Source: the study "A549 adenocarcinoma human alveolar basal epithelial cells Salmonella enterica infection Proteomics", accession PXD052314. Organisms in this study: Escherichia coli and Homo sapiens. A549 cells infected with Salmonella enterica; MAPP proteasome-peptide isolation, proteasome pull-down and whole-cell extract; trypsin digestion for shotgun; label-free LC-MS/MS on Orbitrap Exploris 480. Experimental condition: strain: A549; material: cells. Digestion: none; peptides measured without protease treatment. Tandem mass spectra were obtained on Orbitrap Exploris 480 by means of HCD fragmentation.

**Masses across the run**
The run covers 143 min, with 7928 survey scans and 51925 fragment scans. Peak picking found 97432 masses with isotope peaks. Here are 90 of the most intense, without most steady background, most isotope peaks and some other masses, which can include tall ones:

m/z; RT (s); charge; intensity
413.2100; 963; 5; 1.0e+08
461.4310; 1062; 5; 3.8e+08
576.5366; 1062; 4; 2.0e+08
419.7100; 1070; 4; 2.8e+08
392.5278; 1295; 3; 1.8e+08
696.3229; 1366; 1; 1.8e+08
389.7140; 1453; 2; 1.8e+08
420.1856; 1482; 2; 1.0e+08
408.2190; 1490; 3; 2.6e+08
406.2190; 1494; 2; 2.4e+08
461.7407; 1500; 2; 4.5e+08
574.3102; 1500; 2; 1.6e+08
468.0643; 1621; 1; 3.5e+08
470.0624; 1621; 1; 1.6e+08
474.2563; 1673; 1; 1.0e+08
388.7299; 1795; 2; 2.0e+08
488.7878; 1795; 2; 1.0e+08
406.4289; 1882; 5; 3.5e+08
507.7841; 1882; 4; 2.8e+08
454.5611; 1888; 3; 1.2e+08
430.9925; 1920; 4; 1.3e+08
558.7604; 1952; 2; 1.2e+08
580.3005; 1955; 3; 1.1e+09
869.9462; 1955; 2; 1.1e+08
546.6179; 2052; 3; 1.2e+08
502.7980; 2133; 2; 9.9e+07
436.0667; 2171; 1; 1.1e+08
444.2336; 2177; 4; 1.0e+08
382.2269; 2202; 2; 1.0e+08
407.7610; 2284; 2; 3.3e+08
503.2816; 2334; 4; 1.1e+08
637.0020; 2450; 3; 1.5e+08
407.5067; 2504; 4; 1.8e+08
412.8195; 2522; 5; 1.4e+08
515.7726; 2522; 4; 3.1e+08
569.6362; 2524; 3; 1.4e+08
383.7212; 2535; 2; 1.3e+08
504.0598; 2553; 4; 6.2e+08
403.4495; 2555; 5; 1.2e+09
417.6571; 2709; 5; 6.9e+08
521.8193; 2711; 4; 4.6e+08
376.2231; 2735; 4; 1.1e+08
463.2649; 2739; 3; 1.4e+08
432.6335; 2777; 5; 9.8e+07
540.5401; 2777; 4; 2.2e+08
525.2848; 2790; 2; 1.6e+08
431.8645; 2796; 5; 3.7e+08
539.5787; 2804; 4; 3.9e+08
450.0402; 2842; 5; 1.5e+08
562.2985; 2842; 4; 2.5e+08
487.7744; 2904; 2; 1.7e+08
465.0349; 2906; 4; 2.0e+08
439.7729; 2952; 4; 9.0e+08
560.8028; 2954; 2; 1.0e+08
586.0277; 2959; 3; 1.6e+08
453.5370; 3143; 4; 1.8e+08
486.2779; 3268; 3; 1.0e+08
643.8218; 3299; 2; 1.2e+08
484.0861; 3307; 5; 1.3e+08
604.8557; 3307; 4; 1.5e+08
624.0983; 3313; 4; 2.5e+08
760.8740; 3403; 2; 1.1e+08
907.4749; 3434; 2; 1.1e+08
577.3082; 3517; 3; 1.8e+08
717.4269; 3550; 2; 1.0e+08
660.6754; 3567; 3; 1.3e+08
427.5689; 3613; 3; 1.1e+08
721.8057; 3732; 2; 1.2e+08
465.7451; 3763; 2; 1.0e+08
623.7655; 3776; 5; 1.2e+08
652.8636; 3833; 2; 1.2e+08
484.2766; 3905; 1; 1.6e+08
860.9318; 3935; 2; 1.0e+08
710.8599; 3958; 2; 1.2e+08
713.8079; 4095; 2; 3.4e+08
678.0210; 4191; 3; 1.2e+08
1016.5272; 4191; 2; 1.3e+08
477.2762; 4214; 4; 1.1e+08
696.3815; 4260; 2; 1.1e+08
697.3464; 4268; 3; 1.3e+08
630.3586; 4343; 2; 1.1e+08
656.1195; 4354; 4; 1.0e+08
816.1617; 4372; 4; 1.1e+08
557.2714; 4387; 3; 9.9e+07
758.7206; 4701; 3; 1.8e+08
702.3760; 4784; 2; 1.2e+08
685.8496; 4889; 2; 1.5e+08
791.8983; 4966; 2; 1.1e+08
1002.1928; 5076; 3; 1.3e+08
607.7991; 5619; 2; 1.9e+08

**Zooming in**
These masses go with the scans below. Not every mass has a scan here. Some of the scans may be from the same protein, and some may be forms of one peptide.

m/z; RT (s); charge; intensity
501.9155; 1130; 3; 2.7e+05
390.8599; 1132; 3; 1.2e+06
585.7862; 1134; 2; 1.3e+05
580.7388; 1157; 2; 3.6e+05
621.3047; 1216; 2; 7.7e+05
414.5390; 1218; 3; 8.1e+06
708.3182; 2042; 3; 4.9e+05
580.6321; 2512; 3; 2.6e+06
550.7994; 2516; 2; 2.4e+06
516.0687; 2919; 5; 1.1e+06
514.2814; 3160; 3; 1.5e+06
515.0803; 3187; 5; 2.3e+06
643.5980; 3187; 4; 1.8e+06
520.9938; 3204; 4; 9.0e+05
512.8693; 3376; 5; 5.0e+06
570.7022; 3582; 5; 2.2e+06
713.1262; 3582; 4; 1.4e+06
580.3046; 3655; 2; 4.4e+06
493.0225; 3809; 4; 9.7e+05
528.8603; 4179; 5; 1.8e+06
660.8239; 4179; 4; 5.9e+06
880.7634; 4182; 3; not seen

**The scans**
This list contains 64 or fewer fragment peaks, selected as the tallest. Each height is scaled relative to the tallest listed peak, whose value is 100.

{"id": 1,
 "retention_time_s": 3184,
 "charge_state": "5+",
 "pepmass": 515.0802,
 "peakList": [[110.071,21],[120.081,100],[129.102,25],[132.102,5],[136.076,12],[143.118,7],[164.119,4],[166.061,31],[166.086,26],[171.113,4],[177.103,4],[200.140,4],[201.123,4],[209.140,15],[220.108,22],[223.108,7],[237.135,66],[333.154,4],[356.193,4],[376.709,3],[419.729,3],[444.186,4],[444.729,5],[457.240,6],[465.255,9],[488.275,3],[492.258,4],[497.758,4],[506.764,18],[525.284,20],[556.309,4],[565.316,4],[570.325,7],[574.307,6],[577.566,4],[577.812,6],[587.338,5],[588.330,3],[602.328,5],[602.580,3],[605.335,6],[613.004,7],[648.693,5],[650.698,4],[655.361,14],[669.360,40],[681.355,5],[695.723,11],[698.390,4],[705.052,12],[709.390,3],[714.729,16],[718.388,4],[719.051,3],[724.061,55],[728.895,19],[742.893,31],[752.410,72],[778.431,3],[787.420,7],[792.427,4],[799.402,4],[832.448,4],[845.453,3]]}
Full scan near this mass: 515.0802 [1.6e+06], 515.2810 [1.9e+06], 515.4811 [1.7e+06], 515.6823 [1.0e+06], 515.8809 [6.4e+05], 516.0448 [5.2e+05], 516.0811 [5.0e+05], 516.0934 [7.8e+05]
Peptide matches:
  VHPEYRPKRPANQFVPRLYGF: 90%
From: Casein kinase II subunit beta (CSNK2B, P67870)
Fragment assignments: 110.07 = imm(H), 120.08 = imm(F), 136.08 = imm(Y), 166.09 = y1+, 209.14 = a2+, 223.11 = y2+, 237.14 = b2+, 376.71 = y6++, 525.28 = b13+++, 574.31 = b14+++, 655.36 = y5+, 752.41 = y6+, 787.42 = b13++
Another precursor seems to contribute: QGFQLTHSL, 2+, precursor 515.77. Ions: 132.10 = y1+, 333.15 = b3+, 356.19 = y3+, 457.24 = y4+, 570.33 = y5+, 845.45 = y7+

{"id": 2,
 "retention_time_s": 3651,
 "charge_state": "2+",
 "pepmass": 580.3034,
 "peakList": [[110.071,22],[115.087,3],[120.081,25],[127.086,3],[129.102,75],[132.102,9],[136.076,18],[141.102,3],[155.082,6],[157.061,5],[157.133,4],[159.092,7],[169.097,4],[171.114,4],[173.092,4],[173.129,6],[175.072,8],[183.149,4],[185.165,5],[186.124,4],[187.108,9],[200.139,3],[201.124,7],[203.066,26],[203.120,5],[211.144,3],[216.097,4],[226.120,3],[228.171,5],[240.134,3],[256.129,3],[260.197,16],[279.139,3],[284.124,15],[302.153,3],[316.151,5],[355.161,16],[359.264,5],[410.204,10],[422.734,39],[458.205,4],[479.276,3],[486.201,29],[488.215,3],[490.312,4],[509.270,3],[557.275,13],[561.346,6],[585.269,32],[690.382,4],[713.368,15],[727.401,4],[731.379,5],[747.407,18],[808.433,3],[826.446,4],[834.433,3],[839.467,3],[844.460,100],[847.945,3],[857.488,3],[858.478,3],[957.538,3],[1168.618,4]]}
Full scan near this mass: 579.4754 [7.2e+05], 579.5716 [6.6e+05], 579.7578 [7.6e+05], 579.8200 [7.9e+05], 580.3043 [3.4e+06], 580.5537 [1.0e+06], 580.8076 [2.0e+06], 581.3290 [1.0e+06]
Peptide matches:
  SDIPGEAMVKL: 99%
From: Casein kinase II subunit beta (CSNK2B, P67870)
Fragment assignments: 132.10 = y1+, 175.07 = a2+, 203.07 = b2+, 260.20 = y2+, 284.12 = int. PGE, 302.15 = int. AMV, 316.15 = b3+, 355.16 = int. PGEA, 359.26 = y3+, 422.73 = y8++, 479.28 = y9++, 486.20 = int. PGEAM, 561.35 = y5+, 585.27 = int. PGEAMV, 690.38 = y6+, 747.41 = y7+, 826.45 = y8-H2O+, 844.46 = y8+, 957.54 = y9+

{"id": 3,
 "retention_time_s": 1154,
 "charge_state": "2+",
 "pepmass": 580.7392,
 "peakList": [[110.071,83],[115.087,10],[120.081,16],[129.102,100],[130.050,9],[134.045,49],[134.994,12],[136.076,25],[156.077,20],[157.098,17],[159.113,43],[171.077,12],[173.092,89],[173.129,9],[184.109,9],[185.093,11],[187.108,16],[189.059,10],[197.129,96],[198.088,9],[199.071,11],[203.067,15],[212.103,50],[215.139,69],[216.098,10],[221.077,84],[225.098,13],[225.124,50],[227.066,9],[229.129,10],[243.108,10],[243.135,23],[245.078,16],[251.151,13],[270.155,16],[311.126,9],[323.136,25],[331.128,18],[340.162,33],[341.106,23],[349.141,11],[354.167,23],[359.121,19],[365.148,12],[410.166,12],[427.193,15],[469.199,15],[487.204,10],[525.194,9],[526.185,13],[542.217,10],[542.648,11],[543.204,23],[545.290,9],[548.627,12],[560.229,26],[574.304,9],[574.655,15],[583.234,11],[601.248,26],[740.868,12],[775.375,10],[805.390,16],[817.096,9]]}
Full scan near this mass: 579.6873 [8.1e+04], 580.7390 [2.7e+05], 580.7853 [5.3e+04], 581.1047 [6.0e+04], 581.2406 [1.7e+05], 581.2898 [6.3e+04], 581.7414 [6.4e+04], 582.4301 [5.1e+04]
Peptide matches:
  ELEDNPNQSD: 99%
From: Casein kinase II subunit beta (CSNK2B, P67870)
Fragment assignments: 134.05 = y1+, 203.07 = y2-H2O+, 215.14 = a2+, 221.08 = y2+, 225.12 = b2-H2O+, 243.14 = b2+, 331.13 = y3-H2O+, 340.16 = int. PNQ, 349.14 = y3+, 354.17 = b3-H2O+, 359.12 = int. EDN, 427.19 = int. PNQS, 469.20 = b4-H2O+, 487.20 = b4+, 542.22 = y5-H2O+, 543.20 = y5-NH3+, 560.23 = y5+, 583.23 = b5-H2O+, 601.25 = b5+

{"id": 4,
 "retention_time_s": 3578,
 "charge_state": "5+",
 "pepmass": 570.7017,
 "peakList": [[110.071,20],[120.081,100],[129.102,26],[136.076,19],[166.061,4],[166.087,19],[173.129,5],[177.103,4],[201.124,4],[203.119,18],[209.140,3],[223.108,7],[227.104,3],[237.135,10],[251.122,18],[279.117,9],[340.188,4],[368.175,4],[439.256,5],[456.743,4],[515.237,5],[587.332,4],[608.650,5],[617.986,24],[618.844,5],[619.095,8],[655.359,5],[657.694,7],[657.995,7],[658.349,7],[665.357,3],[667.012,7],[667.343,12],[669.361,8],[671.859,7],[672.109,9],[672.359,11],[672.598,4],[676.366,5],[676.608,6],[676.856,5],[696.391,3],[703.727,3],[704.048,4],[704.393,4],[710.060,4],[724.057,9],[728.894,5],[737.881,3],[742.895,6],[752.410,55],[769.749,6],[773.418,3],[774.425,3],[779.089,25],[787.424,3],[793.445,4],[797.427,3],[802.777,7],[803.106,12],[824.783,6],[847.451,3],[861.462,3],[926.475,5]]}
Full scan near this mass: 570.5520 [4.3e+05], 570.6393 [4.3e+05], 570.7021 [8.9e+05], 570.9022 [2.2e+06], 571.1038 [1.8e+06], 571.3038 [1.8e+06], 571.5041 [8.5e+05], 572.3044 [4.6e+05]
Relative to scan 1, the neutral mass is about 278.11 Da heavier. Recurring here: scan 1's y1+, y2+, y5+ and y6+. Shifted by that mass, divided by the ion's charge: scan 1's b13++ to 926.48 (b15++ here), b13+++ to 617.99 (b15+++ here), b14+++ to 667.01 (b16+++ here).
Peptide matches:
  FMVHPEYRPKRPANQFVPRLYGF: 90%
From: Casein kinase II subunit beta (CSNK2B, P67870)
Fragment assignments: 110.07 = imm(H), 120.08 = imm(F), 136.08 = imm(Y), 166.09 = y1+, 209.14 = int. VH-CO, 223.11 = y2+, 227.10 = int. PE, 237.14 = int. VH, 251.12 = a2+, 279.12 = b2+, 368.18 = int. MVH, 587.33 = int. PRLYG, 617.99 = b15+++, 655.36 = y5+, 667.01 = b16+++, 667.34 = b16+++ 13C, 703.73 = y17+++, 752.41 = y6+, 779.09 = y19+++, 824.78 = y20+++, 926.48 = b15++

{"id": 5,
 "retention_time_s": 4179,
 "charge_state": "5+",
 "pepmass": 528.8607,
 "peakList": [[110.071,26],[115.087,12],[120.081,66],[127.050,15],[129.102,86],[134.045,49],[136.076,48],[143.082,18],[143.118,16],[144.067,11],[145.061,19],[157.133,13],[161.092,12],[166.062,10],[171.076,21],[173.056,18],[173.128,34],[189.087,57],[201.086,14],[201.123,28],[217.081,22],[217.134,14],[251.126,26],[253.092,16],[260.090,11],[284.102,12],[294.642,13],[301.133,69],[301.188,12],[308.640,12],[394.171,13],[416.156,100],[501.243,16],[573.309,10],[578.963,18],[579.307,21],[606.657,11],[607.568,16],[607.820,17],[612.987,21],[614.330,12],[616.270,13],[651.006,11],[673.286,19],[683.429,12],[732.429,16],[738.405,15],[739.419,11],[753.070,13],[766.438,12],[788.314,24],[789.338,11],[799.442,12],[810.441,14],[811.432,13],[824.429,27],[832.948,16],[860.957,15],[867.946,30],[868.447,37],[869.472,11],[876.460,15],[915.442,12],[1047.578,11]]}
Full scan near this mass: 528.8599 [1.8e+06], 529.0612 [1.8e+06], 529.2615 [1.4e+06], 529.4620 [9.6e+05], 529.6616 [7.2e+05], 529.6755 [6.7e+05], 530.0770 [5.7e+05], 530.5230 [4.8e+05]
Peptide matches:
  YHDISGDTSGDYRKILLKICGGND: 90%
From: Annexin A11 (ANXA11, P50995)
Fragment assignments: 110.07 = imm(H), 134.05 = y1+, 136.08 = imm(Y), 260.09 = int. SGD, 301.13 = b2+, 308.64 = b5++, 416.16 = b3+, 616.27 = b5+, 673.29 = b6+, 738.41 = y13-NH3++, 788.31 = b7+, 789.34 = b14-H2O++, 824.43 = y15-NH3++, 832.95 = y15++, 867.95 = y16-NH3++, 868.45 = y16-NH3++ 13C, 876.46 = y16++

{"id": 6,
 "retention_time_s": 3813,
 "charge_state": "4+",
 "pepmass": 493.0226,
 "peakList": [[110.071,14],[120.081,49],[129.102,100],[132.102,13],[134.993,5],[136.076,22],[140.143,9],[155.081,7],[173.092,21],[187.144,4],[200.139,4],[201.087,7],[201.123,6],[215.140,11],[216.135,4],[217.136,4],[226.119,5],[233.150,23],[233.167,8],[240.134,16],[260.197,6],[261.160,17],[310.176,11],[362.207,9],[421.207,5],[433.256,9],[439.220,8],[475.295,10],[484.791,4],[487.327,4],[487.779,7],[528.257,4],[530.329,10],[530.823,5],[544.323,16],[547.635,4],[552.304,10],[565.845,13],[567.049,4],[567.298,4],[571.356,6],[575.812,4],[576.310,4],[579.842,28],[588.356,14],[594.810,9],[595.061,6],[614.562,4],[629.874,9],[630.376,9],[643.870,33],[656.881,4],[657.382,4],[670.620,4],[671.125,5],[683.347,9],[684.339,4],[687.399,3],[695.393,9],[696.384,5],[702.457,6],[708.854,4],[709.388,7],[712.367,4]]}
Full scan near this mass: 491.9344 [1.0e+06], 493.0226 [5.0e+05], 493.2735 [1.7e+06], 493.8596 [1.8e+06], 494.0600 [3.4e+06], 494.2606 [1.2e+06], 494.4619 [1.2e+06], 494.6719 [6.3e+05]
Peptide matches:
  RYILTNRGIAQMLEKY: 99%
From: Casein kinase II subunit beta (CSNK2B, P67870)
Fragment assignments: 136.08 = imm(Y), 310.18 = y2+, 421.21 = y3-H2O+, 433.26 = b3+, 439.22 = y3+, 487.78 = b8++, 544.32 = b9++, 552.30 = y4+, 579.84 = b10++, 643.87 = b11++, 683.35 = y5+, 709.39 = b12++, 712.37 = y12++

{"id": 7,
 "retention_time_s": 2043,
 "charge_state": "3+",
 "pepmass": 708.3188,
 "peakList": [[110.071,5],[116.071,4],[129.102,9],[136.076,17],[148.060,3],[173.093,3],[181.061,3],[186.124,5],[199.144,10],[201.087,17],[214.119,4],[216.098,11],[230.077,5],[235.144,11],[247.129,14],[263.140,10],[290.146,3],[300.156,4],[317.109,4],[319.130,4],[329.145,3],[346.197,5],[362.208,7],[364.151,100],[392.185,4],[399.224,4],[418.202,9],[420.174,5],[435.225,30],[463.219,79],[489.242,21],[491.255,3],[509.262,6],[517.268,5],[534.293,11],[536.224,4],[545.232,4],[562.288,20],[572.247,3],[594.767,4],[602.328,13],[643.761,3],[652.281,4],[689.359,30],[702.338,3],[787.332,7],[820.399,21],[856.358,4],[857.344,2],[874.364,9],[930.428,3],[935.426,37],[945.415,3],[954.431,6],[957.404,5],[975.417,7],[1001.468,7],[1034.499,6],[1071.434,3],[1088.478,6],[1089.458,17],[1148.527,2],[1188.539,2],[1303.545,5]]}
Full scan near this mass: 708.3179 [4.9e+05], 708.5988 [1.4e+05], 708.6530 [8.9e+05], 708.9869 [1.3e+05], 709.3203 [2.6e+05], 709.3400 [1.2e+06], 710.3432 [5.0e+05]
Peptide matches:
  SQGNRDESTNVDMSLAQRD: 99%
From: Annexin A11 (ANXA11, P50995)
Fragment assignments: 216.10 = b2+, 290.15 = y2+, 329.15 = int. NVD, 418.20 = y3+, 489.24 = y4+, 536.22 = b10-H2O++, 545.23 = b10++, 594.77 = b11++, 602.33 = y5+, 643.76 = b12-NH3++, 652.28 = b12++, 689.36 = y6+, 787.33 = b7+, 820.40 = y7+, 856.36 = b8-H2O+, 857.34 = b8-NH3+, 874.36 = b8+, 935.43 = y8+, 954.43 = y17++, 957.40 = b9-H2O+, 975.42 = b9+, 1034.50 = y9+, 1089.46 = b10+, 1148.53 = y10+, 1303.55 = b12+

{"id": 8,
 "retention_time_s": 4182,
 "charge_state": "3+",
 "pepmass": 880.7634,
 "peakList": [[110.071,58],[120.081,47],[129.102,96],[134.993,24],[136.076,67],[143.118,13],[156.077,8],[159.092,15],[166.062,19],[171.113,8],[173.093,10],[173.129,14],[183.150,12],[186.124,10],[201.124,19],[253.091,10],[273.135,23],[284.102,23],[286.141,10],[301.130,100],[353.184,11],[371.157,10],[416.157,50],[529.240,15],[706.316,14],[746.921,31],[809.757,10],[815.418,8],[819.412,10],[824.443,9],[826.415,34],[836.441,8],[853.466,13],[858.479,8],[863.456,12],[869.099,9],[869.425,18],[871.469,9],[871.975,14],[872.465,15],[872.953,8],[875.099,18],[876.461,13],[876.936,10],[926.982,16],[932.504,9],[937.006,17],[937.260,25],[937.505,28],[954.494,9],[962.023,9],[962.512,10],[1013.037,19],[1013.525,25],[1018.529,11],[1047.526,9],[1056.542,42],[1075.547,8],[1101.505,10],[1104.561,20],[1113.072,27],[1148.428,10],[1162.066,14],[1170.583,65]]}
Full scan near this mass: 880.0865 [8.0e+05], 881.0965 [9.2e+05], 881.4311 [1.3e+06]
Same neutral mass as scan 5, at another charge and at about the same time. Recurring here: that scan's b2+, b3+ and y16++.
Peptide matches:
  YHDISGDTSGDYRKILLKICGGND: 90%
From: Annexin A11 (ANXA11, P50995)
Fragment assignments: 110.07 = imm(H), 136.08 = imm(Y), 173.13 = int. IS-CO, 201.12 = int. IS, 273.14 = a2+, 301.13 = b2+, 416.16 = b3+, 529.24 = b4+, 706.32 = y7+, 746.92 = y13++, 819.41 = y8+, 824.44 = y15-NH3++, 826.42 = y23+++, 875.10 = precursor-NH3+++, 876.46 = y16++, 926.98 = y17++, 932.50 = y9+, 1047.53 = y20-H2O++, 1056.54 = y20++, 1104.56 = y21-NH3++, 1113.07 = y21++, 1148.43 = b11+, 1162.07 = y22-NH3++, 1170.58 = y22++

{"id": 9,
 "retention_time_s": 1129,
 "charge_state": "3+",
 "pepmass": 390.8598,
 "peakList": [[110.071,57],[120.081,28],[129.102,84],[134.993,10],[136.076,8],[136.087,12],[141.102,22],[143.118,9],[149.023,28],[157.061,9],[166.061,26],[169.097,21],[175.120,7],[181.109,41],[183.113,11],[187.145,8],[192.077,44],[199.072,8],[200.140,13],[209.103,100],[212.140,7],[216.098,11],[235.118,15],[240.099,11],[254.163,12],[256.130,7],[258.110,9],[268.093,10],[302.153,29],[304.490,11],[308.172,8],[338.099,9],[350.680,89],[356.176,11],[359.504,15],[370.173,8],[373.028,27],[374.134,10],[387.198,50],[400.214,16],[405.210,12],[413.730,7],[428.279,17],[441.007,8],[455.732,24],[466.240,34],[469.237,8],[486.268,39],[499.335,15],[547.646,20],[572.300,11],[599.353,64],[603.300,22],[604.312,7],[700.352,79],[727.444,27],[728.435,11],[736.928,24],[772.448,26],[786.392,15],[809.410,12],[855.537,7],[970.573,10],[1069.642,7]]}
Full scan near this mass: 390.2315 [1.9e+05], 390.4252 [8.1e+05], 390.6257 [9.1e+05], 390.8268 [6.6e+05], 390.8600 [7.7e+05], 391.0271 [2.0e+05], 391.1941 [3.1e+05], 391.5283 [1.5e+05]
Peptide matches:
  NEQVPHYRQ: 99%
From: Casein kinase II subunit beta (CSNK2B, P67870)
Fragment assignments: 110.07 = imm(H), 136.08 = imm(Y), 216.10 = a2+, 302.15 = y4++, 350.68 = y5++, 400.21 = y6++, 455.73 = y7-NH3++, 466.24 = y3+, 603.30 = y4+, 700.35 = y5+

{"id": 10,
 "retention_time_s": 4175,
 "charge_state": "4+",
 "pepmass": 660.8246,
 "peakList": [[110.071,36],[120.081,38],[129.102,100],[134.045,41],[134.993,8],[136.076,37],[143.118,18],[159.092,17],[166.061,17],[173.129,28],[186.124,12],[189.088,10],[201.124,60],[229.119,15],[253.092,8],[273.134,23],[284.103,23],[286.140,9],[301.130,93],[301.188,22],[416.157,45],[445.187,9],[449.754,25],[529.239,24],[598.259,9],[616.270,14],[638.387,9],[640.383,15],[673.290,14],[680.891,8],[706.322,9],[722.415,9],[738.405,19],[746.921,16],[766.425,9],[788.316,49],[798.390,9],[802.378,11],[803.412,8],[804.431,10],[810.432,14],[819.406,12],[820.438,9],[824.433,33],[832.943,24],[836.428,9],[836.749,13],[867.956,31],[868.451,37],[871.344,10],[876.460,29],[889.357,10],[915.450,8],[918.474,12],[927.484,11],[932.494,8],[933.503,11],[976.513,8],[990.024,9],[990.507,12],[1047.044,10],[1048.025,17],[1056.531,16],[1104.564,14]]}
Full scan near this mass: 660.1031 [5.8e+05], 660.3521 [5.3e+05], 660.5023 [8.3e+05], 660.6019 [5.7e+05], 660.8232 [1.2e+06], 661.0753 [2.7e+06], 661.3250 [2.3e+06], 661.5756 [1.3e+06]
The same neutral mass as scan 8, in a different charge state and at about the same time. Shared peaks include that scan's b3+, b4+, y7+, y8+, y9+, y13++, y16++ and y20++.
Peptide matches:
  YHDISGDTSGDYRKILLKICGGND: 99%
From: Annexin A11 (ANXA11, P50995)
Fragment assignments: 110.07 = imm(H), 134.05 = y1+, 136.08 = imm(Y), 173.13 = int. IS-CO, 189.09 = int. TS, 201.12 = int. IS, 229.12 = int. DI, 253.09 = int. HD, 273.13 = a2+, 301.13 = b2+, 416.16 = b3+, 445.19 = b8++, 529.24 = b4+, 598.26 = b5-H2O+, 616.27 = b5+, 673.29 = b6+, 706.32 = y7+, 738.41 = y13-NH3++, 746.92 = y13++, 788.32 = b7+, 798.39 = b22+++, 802.38 = y8-NH3+, 804.43 = y14++, 819.41 = y8+, 824.43 = y15-NH3++, 832.94 = y15++, 836.43 = b23+++, 867.96 = y16-NH3++, 868.45 = y16-NH3++ 13C, 871.34 = b8-H2O+, 876.46 = y16++, 889.36 = b8+, 915.45 = y9-NH3+, 918.47 = y17-NH3++, 932.49 = y9+, 1048.03 = y20-NH3++, 1056.53 = y20++, 1104.56 = y21-NH3++

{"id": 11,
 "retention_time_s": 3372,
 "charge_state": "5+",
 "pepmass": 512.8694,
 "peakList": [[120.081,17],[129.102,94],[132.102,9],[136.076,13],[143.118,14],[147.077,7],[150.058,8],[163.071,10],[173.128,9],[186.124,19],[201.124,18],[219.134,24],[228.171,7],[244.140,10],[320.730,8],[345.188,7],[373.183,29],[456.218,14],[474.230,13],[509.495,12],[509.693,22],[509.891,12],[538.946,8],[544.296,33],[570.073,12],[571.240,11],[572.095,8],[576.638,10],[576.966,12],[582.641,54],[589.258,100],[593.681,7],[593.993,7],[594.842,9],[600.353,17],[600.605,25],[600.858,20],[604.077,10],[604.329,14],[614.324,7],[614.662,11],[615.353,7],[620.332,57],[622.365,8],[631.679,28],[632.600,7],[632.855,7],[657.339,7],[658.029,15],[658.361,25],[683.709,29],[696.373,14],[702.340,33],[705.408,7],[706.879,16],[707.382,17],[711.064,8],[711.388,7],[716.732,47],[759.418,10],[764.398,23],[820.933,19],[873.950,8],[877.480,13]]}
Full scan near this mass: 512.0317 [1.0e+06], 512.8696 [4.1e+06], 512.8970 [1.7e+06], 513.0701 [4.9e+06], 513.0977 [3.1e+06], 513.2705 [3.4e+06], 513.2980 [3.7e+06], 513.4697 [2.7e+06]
Peptide matches:
  RSETDLLDIRSEYKRMYGKSL: 90%
From: Annexin A11 (ANXA11, P50995)
Fragment assignments: 132.10 = y1+, 136.08 = imm(Y), 201.12 = y2-H2O+, 219.13 = y2+, 244.14 = b2+, 345.19 = a3+, 373.18 = b3+, 456.22 = b4-H2O+, 474.23 = b4+, 544.30 = y13+++, 582.64 = y14+++, 589.26 = b5+, 620.33 = y15+++, 658.03 = y16+++, 658.36 = y16+++ 13C, 696.37 = y17+++, 702.34 = b6+

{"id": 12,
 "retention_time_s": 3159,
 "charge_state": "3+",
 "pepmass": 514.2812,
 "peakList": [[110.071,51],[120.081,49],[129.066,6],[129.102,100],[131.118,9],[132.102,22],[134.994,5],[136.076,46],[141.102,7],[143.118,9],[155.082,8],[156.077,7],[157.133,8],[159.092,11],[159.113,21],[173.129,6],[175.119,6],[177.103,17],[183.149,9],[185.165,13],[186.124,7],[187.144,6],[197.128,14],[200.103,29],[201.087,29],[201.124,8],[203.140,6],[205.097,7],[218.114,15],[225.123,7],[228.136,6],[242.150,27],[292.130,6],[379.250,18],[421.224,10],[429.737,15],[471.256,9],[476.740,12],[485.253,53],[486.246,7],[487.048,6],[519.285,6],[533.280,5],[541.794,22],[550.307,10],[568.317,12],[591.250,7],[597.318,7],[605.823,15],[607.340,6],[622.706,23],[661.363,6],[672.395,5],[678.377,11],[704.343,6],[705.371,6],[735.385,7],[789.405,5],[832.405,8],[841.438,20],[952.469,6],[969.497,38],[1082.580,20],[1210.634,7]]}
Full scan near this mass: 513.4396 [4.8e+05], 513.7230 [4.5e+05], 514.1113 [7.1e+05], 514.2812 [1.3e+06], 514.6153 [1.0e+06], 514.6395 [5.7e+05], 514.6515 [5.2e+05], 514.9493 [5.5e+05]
Peptide matches:
  KIHPMAYQLQLQA: 99%
From: Casein kinase II subunit beta (CSNK2B, P67870)
Fragment assignments: 110.07 = imm(H), 136.08 = imm(Y), 200.10 = y2-H2O+, 201.09 = y2-NH3+, 218.11 = y2+, 242.15 = int. QL, 292.13 = int. YQ, 421.22 = b7++, 476.74 = b8-NH3++, 485.25 = b8++, 533.28 = b9-NH3++, 541.79 = b9++, 605.82 = b10++, 607.34 = b5+, 678.38 = b6+, 704.34 = int. PMAYQL, 841.44 = b7+, 952.47 = b8-NH3+, 969.50 = b8+, 1082.58 = b9+, 1210.63 = b10+

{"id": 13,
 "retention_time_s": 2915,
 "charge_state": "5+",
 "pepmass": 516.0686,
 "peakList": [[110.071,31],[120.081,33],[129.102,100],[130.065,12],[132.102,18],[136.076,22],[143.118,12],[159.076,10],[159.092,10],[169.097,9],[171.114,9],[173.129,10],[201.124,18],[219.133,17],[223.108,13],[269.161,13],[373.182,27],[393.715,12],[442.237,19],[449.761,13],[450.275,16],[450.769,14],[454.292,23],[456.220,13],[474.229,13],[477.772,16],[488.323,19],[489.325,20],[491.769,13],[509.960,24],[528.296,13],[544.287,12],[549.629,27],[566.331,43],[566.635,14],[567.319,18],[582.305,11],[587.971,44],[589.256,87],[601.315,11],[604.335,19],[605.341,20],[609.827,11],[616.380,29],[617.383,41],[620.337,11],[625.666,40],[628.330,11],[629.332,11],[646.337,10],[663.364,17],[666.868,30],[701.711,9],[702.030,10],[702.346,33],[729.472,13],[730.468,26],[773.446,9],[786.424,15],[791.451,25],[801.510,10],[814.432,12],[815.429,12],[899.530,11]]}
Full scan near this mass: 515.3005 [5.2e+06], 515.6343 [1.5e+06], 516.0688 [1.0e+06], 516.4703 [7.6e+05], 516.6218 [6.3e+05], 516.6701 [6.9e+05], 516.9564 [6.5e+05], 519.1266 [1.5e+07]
Relative to scan 11, the neutral mass is about 16.00 Da heavier. Recurring here: scan 11's b3+, b4+, b5+, b6+, y1+ and y2+. Shifted by that mass, divided by the ion's charge: scan 11's y13+++ to 549.63, y14+++ to 587.97, y15+++ to 625.67, y16+++ to 663.36, y17+++ to 701.71.
Peptide matches:
  RSETDLLDIRSEYKRM[Oxidation]YGKSL: 90%
From: Annexin A11 (ANXA11, P50995)
Fragment assignments: 132.10 = y1+, 136.08 = imm(Y), 201.12 = y2-H2O+, 219.13 = y2+, 373.18 = b3+, 456.22 = b4-H2O+, 474.23 = b4+, 549.63 = y13+++, 567.32 = y5+, 587.97 = y14+++, 589.26 = b5+, 625.67 = y15+++, 663.36 = y16+++, 701.71 = y17+++, 702.35 = b6+, 815.43 = b7+

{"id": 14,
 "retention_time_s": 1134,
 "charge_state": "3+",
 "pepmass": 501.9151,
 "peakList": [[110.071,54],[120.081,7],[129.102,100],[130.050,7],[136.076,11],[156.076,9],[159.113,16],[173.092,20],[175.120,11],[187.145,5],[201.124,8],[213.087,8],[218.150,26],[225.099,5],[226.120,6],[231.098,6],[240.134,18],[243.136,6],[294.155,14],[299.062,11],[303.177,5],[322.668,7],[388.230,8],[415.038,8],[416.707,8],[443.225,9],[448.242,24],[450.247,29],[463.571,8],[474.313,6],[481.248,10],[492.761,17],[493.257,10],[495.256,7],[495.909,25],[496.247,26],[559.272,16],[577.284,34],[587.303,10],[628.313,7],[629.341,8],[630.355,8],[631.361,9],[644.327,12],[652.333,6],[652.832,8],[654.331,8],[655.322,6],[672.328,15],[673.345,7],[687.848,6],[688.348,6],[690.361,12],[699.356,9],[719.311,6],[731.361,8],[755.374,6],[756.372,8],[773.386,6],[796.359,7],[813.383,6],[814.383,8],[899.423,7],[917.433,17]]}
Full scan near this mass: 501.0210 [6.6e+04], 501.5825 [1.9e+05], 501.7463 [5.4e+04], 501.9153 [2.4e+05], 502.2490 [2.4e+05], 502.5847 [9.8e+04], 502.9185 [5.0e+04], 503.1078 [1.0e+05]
Peptide matches:
  EAIRSDTSGHFQR: 99%
From: Annexin A11 (ANXA11, P50995)
Fragment assignments: 110.07 = imm(H), 120.08 = imm(F), 173.09 = a2+, 175.12 = y1+, 294.16 = y4++, 303.18 = y2+, 322.67 = y5++, 416.71 = y7++, 450.25 = y3+, 495.91 = precursor-H2O+++, 496.25 = precursor-NH3+++, 587.30 = y4+, 644.33 = y5+, 652.33 = y11++, 652.83 = y11++ 13C, 654.33 = b6-H2O+, 672.33 = b6+, 687.85 = y12++, 688.35 = y12++ 13C, 731.36 = y6+, 755.37 = b7-H2O+, 773.39 = b7+, 814.38 = y7-H2O+, 899.42 = b9-H2O+, 917.43 = b9+

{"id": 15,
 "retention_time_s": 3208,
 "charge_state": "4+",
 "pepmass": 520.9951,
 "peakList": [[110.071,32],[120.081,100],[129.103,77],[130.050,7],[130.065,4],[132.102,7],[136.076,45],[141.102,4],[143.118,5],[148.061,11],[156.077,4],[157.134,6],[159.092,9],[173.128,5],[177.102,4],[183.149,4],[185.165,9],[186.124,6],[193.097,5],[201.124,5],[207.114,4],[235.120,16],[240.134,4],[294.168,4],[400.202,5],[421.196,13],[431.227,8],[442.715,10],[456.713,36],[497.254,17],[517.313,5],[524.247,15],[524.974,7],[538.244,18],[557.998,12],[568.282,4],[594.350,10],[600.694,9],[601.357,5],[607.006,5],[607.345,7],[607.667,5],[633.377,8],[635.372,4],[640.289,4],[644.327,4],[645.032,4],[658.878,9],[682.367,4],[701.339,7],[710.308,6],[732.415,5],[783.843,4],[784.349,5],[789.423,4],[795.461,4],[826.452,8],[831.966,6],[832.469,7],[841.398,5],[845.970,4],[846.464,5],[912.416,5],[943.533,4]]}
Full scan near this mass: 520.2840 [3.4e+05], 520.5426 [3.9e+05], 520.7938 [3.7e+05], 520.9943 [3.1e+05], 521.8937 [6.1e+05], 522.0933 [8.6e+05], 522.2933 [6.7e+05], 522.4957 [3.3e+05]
Peptide matches:
  RHHHTDGAYFGTGFPHML: 99%
From: Casein kinase II subunit beta (CSNK2B, P67870)
Fragment assignments: 110.07 = imm(H), 120.08 = imm(F), 132.10 = y1+, 136.08 = imm(Y), 207.11 = b3-H2O++, 235.12 = int. PH, 294.17 = b2+, 400.20 = y3+, 421.20 = b7++, 431.23 = b3+, 456.71 = b8++, 497.25 = y4+, 538.24 = b9++, 568.28 = b4+, 640.29 = b11++, 644.33 = y5+, 701.34 = y6+, 783.84 = b14-H2O++, 784.35 = b14-H2O++ 13C, 912.42 = b8+

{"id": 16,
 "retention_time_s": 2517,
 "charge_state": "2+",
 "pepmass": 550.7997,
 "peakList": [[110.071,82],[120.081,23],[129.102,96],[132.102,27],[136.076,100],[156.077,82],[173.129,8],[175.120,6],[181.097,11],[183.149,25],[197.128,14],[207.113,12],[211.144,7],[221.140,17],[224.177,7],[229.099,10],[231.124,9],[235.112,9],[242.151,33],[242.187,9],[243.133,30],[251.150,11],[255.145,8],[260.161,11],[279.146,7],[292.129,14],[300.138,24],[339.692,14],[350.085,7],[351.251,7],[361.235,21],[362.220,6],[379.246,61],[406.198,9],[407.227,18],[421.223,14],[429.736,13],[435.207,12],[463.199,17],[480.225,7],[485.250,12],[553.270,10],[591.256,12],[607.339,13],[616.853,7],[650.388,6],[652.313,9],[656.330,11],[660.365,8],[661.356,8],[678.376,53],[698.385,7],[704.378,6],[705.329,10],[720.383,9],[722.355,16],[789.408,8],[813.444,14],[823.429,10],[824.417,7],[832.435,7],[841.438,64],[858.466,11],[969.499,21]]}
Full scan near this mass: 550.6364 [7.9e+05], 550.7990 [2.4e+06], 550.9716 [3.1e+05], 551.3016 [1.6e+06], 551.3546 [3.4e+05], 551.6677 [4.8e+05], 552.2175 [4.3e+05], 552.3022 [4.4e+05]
Relative to scan 12, this peptide measures about 440.24 Da lighter. Shared peaks include scan 12's b5+, b6+, b7+, b7++, b8+ and b8++.
Peptide matches:
  KIHPMAYQL: 99%
From: Casein kinase II subunit beta (CSNK2B, P67870)
Fragment assignments: 110.07 = imm(H), 132.10 = y1+, 136.08 = imm(Y), 224.18 = b2-H2O+, 229.10 = int. PM, 242.15 = y2-H2O+, 242.19 = b2+, 243.13 = y2-NH3+, 251.15 = int. IH, 260.16 = y2+, 292.13 = int. YQ, 300.14 = int. PMA, 339.69 = b6++, 351.25 = a3+, 361.24 = b3-H2O+, 362.22 = b3-NH3+, 379.25 = b3+, 406.20 = y3-NH3+, 421.22 = b7++, 463.20 = int. PMAY, 485.25 = b8++, 591.26 = int. PMAYQ, 607.34 = b5+, 660.37 = b6-H2O+, 661.36 = b6-NH3+, 678.38 = b6+, 705.33 = y6-NH3+, 722.36 = y6+, 813.44 = a7+, 823.43 = b7-H2O+, 824.42 = b7-NH3+, 841.44 = b7+, 969.50 = b8+

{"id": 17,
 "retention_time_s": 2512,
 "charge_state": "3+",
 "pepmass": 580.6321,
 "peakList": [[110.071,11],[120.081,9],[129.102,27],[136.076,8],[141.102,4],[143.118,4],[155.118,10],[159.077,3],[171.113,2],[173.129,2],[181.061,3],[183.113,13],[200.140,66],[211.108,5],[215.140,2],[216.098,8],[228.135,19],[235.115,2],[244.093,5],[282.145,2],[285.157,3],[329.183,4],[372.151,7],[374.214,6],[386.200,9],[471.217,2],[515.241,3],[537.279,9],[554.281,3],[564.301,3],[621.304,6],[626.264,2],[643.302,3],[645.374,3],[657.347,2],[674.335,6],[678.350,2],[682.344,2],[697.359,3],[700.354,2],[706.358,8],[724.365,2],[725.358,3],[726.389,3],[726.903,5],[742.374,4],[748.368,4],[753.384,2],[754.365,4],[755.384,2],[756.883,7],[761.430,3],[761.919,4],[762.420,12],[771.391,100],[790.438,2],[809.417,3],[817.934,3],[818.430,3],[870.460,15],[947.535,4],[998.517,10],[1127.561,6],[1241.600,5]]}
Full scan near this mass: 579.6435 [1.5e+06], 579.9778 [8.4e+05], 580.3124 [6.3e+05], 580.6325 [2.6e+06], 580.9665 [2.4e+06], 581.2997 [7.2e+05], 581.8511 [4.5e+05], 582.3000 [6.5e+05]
Peptide matches:
  NLTGLNEQVPHYRQA: 99%
From: Casein kinase II subunit beta (CSNK2B, P67870)
Fragment assignments: 110.07 = imm(H), 136.08 = imm(Y), 143.12 = int. GL-CO, 159.08 = int. TG, 171.11 = int. GL, 200.14 = a2+, 211.11 = b2-NH3+, 215.14 = int. LT, 216.10 = int. NE-CO, 228.14 = b2+, 244.09 = int. NE, 285.16 = int. GLN, 329.18 = b3+, 372.15 = int. NEQ, 374.21 = y3+, 386.20 = b4+, 471.22 = int. NEQV, 537.28 = y4+, 554.28 = int. PHYR, 621.30 = y10++, 674.34 = y5+, 682.34 = int. PHYRQ, 697.36 = y12-H2O++, 706.36 = y12++, 724.37 = b7-H2O+, 742.37 = b7+, 748.37 = y13-NH3++, 753.38 = b13-NH3++, 754.37 = y6-NH3+, 756.88 = y13++, 771.39 = y6+, 870.46 = y7+, 998.52 = y8+, 1127.56 = y9+, 1241.60 = y10+

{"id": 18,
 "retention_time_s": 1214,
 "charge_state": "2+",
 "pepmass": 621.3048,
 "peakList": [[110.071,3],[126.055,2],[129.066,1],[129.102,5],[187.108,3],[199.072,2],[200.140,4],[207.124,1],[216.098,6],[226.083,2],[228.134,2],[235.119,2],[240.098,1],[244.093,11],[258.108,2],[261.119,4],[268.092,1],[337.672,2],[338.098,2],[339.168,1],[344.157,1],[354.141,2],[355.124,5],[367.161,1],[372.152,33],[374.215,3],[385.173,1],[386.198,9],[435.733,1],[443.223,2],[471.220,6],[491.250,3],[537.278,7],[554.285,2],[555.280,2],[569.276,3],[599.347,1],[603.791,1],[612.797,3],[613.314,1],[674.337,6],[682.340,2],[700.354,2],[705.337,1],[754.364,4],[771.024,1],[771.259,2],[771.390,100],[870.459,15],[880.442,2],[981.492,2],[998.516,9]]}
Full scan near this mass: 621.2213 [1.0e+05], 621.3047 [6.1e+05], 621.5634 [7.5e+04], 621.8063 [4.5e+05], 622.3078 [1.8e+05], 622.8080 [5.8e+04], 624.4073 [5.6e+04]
Compared with scan 9, the neutral mass is about 71.04 Da heavier. Moved by the same mass, divided by the ion's charge: that scan's y3+ to 537.28 (y4+ here), y4+ to 674.34 (y5+ here), y4++ to 337.67 (y5++ here), y5+ to 771.39 (y6+ here), y5++ to 386.20 (y6++ here).
Peptide matches:
  NEQVPHYRQA: 99%
From: Casein kinase II subunit beta (CSNK2B, P67870)
Fragment assignments: 110.07 = imm(H), 200.14 = int. QV-CO, 207.12 = int. PH-CO, 216.10 = a2+, 226.08 = b2-H2O+, 228.13 = int. QV, 235.12 = int. PH, 240.10 = int. EQ-H2O, 244.09 = b2+, 258.11 = int. EQ, 337.67 = y5++, 344.16 = a3+, 354.14 = b3-H2O+, 355.12 = b3-NH3+, 372.15 = b3+, 374.22 = y3+, 386.20 = y6++, 435.73 = y7++, 443.22 = a4+, 471.22 = b4+, 491.25 = y8-NH3++, 537.28 = y4+, 554.29 = int. PHYR, 555.28 = y9-H2O++, 612.80 = precursor-NH3++, 674.34 = y5+, 682.34 = int. PHYRQ, 705.34 = b6+, 754.36 = y6-NH3+, 771.39 = y6+, 870.46 = y7+, 981.49 = y8-NH3+, 998.52 = y8+

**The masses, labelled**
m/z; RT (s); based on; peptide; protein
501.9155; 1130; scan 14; EAIRSDTSGHFQR; ANXA11
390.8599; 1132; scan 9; NEQVPHYRQ; CSNK2B
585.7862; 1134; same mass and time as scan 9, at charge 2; NEQVPHYRQ; CSNK2B
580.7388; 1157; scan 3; ELEDNPNQSD; CSNK2B
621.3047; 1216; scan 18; NEQVPHYRQA; CSNK2B
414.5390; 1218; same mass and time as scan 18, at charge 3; NEQVPHYRQA; CSNK2B
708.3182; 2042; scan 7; SQGNRDESTNVDMSLAQRD; ANXA11
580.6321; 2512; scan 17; NLTGLNEQVPHYRQA; CSNK2B
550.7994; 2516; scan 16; KIHPMAYQL; CSNK2B
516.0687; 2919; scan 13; RSETDLLDIRSEYKRM[Oxidation]YGKSL; ANXA11
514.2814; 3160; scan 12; KIHPMAYQLQLQA; CSNK2B
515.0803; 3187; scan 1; VHPEYRPKRPANQFVPRLYGF; CSNK2B
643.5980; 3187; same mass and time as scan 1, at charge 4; VHPEYRPKRPANQFVPRLYGF; CSNK2B
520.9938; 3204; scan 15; RHHHTDGAYFGTGFPHML; CSNK2B
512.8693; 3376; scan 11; RSETDLLDIRSEYKRMYGKSL; ANXA11
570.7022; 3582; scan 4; FMVHPEYRPKRPANQFVPRLYGF; CSNK2B
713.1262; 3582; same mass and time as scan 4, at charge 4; FMVHPEYRPKRPANQFVPRLYGF; CSNK2B
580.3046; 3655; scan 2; SDIPGEAMVKL; CSNK2B
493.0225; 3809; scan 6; RYILTNRGIAQMLEKY; CSNK2B
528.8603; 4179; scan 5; YHDISGDTSGDYRKILLKICGGND; ANXA11
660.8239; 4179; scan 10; YHDISGDTSGDYRKILLKICGGND; ANXA11
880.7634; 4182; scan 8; YHDISGDTSGDYRKILLKICGGND; ANXA11

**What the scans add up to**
- Scans 1, 2, 3, 4, 6, 9, 12, 15, 16, 17 and 18: 11 peptides of Casein kinase II subunit beta (CSNK2B, P67870). These scans cover residues 35-49, 61-70, 86-101, 125-135 and 150-203 of its 215 residues.
- Scans 5, 7, 8, 10, 11, 13 and 14: 4 peptides of Annexin A11 (ANXA11, P50995). These scans cover residues 324-336, 342-360 and 461-505 of its 505 residues.